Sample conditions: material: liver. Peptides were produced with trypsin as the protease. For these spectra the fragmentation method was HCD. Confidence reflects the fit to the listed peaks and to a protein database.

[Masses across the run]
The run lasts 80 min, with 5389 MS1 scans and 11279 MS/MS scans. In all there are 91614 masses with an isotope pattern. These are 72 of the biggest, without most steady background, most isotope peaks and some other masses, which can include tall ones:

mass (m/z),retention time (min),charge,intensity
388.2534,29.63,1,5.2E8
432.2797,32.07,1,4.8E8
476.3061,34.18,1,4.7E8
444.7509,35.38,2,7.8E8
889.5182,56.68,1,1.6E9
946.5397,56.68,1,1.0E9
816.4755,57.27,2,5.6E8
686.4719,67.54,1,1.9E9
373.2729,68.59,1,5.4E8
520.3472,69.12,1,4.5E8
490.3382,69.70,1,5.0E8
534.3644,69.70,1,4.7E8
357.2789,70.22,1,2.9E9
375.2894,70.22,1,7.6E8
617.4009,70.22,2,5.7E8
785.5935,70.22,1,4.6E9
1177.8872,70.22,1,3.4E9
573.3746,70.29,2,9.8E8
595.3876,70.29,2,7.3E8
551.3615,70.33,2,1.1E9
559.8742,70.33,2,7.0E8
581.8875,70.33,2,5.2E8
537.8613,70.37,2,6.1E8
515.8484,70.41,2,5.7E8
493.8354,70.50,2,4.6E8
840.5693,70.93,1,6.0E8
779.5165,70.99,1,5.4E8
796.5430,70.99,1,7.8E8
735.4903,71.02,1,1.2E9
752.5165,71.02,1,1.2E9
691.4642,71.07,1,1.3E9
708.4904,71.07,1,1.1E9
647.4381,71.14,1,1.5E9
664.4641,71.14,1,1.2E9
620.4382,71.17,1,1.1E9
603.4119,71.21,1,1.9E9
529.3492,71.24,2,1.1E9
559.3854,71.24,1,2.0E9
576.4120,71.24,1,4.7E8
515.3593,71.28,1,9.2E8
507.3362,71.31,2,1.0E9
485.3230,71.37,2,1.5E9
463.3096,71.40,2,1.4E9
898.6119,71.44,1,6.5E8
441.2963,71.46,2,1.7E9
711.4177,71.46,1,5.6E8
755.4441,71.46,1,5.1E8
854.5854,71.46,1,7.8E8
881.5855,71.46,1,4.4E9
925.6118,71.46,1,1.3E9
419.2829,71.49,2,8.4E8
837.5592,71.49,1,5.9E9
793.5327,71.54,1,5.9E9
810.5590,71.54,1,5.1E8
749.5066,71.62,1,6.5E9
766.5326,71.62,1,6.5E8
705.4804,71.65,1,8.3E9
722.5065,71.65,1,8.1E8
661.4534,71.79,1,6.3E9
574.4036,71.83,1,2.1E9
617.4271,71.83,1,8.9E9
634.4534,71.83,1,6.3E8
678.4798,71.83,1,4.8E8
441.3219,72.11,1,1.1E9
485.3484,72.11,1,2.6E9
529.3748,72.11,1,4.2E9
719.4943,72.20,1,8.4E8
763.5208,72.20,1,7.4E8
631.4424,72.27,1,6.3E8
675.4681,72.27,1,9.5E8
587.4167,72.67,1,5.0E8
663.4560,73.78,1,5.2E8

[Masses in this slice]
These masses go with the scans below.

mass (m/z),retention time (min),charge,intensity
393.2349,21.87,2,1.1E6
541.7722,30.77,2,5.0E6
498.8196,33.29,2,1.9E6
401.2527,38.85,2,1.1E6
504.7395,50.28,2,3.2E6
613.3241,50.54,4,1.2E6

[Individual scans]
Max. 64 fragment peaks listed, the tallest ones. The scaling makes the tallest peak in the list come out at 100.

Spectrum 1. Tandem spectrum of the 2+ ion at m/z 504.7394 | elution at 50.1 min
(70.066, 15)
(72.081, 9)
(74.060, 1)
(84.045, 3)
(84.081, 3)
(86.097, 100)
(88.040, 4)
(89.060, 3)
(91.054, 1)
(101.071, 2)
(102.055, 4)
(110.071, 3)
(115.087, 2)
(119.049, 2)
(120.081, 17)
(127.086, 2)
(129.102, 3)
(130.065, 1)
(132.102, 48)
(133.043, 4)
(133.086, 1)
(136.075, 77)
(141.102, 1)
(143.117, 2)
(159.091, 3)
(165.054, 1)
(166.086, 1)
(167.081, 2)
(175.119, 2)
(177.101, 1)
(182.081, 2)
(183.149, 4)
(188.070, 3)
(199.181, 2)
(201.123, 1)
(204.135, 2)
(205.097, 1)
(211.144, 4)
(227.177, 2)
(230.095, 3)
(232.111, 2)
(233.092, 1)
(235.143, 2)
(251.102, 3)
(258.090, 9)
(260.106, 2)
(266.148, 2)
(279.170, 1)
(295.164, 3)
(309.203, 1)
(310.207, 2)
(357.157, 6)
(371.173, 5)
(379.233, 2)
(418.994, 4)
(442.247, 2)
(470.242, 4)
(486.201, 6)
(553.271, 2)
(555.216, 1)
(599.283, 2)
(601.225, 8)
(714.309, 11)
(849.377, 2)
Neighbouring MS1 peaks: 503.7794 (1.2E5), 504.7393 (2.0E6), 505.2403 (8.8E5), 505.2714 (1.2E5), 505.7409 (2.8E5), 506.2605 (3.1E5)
Peptide: LPC[+57.0215]VEDYL [98%]
Ions assigned:
| m/z | ion |
|---|---|
| 132.102 | y1 |
| 295.164 | y2 |
| 211.144 | b2 |
| 371.173 | b3 |
| 470.242 | b4 |
| 599.283 | b5 |
| 714.309 | b6 |
| 183.149 | a2 |
| 442.247 | a4 |
| 230.095 | internal PC[+57.0215]-CO |
| 232.111 | internal C[+57.0215]V-CO |
| 258.090 | internal PC[+57.0215] |
| 260.106 | internal C[+57.0215]V |
| 357.157 | internal PC[+57.0215]V |
| 486.201 | internal PC[+57.0215]VE |
| 601.225 | internal PC[+57.0215]VED |
| 70.066 | Imm-P |
| 72.081 | Imm-V |
| 84.045 | Imm-E-H2O |
| 86.097 | Imm-L/I |
| 88.040 | Imm-D |
| 102.055 | Imm-E |
| 133.043 | Imm-C(cam) |
| 136.075 | Imm-Y |

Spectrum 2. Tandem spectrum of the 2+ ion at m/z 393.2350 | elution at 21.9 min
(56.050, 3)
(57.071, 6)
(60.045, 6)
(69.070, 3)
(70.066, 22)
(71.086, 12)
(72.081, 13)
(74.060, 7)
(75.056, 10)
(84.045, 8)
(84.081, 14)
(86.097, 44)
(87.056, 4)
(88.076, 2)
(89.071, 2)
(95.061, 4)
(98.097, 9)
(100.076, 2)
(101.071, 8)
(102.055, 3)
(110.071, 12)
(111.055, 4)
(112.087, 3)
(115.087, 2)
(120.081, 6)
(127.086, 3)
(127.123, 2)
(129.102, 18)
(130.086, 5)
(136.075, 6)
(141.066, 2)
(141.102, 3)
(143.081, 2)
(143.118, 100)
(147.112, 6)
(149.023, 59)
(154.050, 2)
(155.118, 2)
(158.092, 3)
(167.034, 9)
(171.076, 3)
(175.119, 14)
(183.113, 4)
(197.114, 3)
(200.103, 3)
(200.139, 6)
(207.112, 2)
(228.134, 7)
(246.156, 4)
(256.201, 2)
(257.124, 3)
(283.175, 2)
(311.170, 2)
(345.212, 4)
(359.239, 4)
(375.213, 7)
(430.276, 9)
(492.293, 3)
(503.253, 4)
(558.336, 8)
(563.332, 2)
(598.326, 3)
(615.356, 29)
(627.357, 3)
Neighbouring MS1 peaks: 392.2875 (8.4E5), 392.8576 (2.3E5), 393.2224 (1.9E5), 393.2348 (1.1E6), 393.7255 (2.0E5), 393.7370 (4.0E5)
Peptide: [+57.0215]-IGQAIAR [85%]
Ions assigned:
| m/z | ion |
|---|---|
| 175.119 | y1 |
| 246.156 | y2 |
| 359.239 | y3 |
| 430.276 | y4 |
| 558.336 | y5 |
| 615.356 | y6 |
| 228.134 | b2 |
| 158.092 | y1-NH3 |
| 598.326 | y6-NH3 |
| 143.118 | a1 |
| 200.139 | a2 |
| 200.103 | internal QA |
| 257.124 | internal GQA |
| 84.045 | Imm-Q-NH3 |
| 86.097 | Imm-L/I |
| 101.071 | Imm-Q |
| 112.087 | Imm-R-NH3 |

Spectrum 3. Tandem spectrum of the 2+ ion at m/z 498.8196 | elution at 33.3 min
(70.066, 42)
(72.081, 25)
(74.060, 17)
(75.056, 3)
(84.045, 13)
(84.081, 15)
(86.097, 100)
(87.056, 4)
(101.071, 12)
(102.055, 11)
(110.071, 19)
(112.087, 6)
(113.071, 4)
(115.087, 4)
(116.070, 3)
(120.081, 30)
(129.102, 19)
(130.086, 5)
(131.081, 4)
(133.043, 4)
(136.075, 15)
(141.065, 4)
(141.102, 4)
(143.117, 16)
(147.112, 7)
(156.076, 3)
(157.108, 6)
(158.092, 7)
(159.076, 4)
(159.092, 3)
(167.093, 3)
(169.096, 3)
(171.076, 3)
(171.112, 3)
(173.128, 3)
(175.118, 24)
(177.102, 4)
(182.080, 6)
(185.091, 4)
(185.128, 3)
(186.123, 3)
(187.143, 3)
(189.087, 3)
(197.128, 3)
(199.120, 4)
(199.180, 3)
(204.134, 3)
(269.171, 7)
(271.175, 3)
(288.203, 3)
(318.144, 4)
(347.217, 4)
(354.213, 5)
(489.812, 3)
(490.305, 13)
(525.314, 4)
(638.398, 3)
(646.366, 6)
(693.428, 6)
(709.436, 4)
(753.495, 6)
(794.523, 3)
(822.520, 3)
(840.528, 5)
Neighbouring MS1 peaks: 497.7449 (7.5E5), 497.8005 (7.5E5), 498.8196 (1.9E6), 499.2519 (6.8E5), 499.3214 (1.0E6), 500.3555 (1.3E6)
Peptide: RSPALIALR [99%]
Ions assigned:
| m/z | ion |
|---|---|
| 175.118 | y1 |
| 288.203 | y2 |
| 753.495 | y7 |
| 840.528 | y8 |
| 525.314 | b5 |
| 638.398 | b6 |
| 709.436 | b7 |
| 822.520 | b8 |
| 157.108 | y1-H2O |
| 158.092 | y1-NH3 |
| 271.175 | y2-NH3 |
| 794.523 | a8 |
| 489.812 | parent-H2O²⁺ |
| 490.305 | parent-NH3²⁺ |
| 70.066 | Imm-P |
| 86.097 | Imm-L/I |
| 112.087 | Imm-R-NH3 |

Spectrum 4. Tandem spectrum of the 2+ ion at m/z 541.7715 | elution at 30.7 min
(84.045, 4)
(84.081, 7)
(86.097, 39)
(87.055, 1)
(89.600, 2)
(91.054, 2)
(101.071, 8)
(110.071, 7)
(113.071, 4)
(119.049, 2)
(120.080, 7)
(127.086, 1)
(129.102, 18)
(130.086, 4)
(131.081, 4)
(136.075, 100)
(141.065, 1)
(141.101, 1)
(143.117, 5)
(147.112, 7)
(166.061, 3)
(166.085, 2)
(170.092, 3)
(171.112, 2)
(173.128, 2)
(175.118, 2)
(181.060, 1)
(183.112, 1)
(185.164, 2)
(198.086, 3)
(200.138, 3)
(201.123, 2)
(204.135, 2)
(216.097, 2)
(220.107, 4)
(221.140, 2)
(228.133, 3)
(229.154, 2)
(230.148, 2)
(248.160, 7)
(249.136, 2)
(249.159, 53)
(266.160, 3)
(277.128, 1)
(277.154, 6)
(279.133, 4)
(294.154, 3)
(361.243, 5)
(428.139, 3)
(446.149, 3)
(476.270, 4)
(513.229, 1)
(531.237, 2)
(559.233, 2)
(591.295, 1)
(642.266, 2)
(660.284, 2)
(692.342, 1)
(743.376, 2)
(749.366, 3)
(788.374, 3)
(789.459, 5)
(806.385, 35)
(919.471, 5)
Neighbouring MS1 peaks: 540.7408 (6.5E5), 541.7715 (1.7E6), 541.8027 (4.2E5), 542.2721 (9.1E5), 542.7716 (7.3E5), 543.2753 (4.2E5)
Peptide: YLGGTDDLTK [99%]
Ions assigned:
| m/z | ion |
|---|---|
| 147.112 | y1 |
| 248.160 | y2 |
| 361.243 | y3 |
| 476.270 | y4 |
| 591.295 | y5 |
| 692.342 | y6 |
| 749.366 | y7 |
| 806.385 | y8 |
| 919.471 | y9 |
| 277.154 | b2 |
| 129.102 | y1-H2O |
| 130.086 | y1-NH3 |
| 230.148 | y2-H2O |
| 788.374 | y8-H2O |
| 249.159 | a2 |
| 143.117 | internal LG-CO |
| 171.112 | internal LG |
| 198.086 | internal GGT-H2O |
| 216.097 | internal GGT |
| 228.133 | internal LGG |
| 84.081 | Imm-K-NH3 |
| 86.097 | Imm-L/I |
| 136.075 | Imm-Y |

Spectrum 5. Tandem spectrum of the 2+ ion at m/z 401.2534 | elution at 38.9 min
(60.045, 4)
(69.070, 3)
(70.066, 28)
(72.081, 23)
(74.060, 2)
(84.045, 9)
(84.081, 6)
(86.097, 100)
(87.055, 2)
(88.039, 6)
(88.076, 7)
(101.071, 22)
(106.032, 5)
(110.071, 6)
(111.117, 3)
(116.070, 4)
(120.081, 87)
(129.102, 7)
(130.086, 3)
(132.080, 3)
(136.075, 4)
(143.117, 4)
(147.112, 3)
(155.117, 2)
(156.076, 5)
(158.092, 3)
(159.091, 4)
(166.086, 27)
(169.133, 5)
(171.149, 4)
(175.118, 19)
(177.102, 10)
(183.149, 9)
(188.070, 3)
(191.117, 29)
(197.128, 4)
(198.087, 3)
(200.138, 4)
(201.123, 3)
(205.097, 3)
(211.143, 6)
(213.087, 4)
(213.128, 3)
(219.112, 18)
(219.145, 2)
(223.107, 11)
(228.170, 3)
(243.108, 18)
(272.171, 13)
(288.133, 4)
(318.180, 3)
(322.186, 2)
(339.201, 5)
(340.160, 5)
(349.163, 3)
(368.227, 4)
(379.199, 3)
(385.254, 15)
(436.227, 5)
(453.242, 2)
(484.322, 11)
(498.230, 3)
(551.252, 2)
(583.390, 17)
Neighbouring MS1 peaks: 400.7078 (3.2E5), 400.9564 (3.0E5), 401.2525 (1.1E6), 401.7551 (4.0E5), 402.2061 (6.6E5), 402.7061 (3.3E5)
Peptide: AFVVPIR [90%]
Ions assigned:
| m/z | ion |
|---|---|
| 175.118 | y1 |
| 385.254 | y3 |
| 484.322 | y4 |
| 583.390 | y5 |
| 219.112 | b2 |
| 318.180 | b3 |
| 158.092 | y1-NH3 |
| 368.227 | y3-NH3 |
| 191.117 | a2 |
| 169.133 | internal VP-CO |
| 183.149 | internal PI-CO |
| 197.128 | internal VP |
| 211.143 | internal PI |
| 70.066 | Imm-P |
| 72.081 | Imm-V |
| 86.097 | Imm-L/I |
| 120.081 | Imm-F |

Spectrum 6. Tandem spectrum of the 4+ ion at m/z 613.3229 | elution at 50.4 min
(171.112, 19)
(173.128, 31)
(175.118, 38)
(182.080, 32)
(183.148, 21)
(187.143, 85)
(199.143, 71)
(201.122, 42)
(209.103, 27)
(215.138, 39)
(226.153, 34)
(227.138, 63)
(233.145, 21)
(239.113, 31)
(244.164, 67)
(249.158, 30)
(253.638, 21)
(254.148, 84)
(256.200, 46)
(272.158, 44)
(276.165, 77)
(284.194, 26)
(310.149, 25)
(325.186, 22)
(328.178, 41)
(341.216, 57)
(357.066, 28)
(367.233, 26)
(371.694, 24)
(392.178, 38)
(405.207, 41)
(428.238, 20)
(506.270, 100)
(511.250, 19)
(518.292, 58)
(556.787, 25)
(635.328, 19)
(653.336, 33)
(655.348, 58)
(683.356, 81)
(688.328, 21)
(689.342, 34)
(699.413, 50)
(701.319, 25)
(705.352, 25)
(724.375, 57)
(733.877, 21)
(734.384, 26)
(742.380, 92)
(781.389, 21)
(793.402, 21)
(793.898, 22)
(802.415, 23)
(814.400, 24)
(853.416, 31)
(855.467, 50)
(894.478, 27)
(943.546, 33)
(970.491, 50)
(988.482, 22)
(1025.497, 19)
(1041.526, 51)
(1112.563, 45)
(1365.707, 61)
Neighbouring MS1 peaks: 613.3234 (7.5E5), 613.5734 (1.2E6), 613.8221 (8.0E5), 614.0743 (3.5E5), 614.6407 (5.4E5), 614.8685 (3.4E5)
Peptide: [+57.0215]-LTLYDIAHTPGVAADLSHIETR [85%]
Ions assigned:
| m/z | ion |
|---|---|
| 175.118 | y1 |
| 276.165 | y2 |
| 405.207 | y3 |
| 518.292 | y4 |
| 655.348 | y5 |
| 328.178 | y5²⁺ |
| 742.380 | y6 |
| 371.694 | y6²⁺ |
| 855.467 | y7 |
| 428.238 | y7²⁺ |
| 970.491 | y8 |
| 1041.526 | y9 |
| 1112.563 | y10 |
| 556.787 | y10²⁺ |
| 1365.707 | y13 |
| 683.356 | y13²⁺ |
| 733.877 | y14²⁺ |
| 802.415 | y15²⁺ |
| 894.478 | y17²⁺ |
| 689.342 | y19³⁺ |
| 171.112 | b1 |
| 272.158 | b2 |
| 724.375 | y6-H2O |
| 793.402 | y15-H2O²⁺ |
| 793.898 | y15-NH3²⁺ |
| 254.148 | b2-H2O |
| 367.233 | b3-H2O |
| 244.164 | a2 |
| 173.128 | internal LS-CO |
| 187.143 | internal TL-CO |
| 201.122 | internal LS |
| 209.103 | internal AH |
| 215.138 | internal TL |
| 239.113 | internal HT |
| 310.149 | internal AHT |
| 325.186 | internal PGVA |
| 392.178 | internal LYD |
| 511.250 | internal PGVAAD |
| 734.384 | y14²⁺ iso1 |

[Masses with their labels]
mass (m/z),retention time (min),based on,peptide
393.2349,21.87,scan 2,[+57.0215]-IGQAIAR
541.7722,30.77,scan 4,YLGGTDDLTK
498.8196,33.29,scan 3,RSPALIALR
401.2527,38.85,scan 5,AFVVPIR
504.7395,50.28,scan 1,LPC[+57.0215]VEDYL
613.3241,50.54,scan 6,[+57.0215]-LTLYDIAHTPGVAADLSHIETR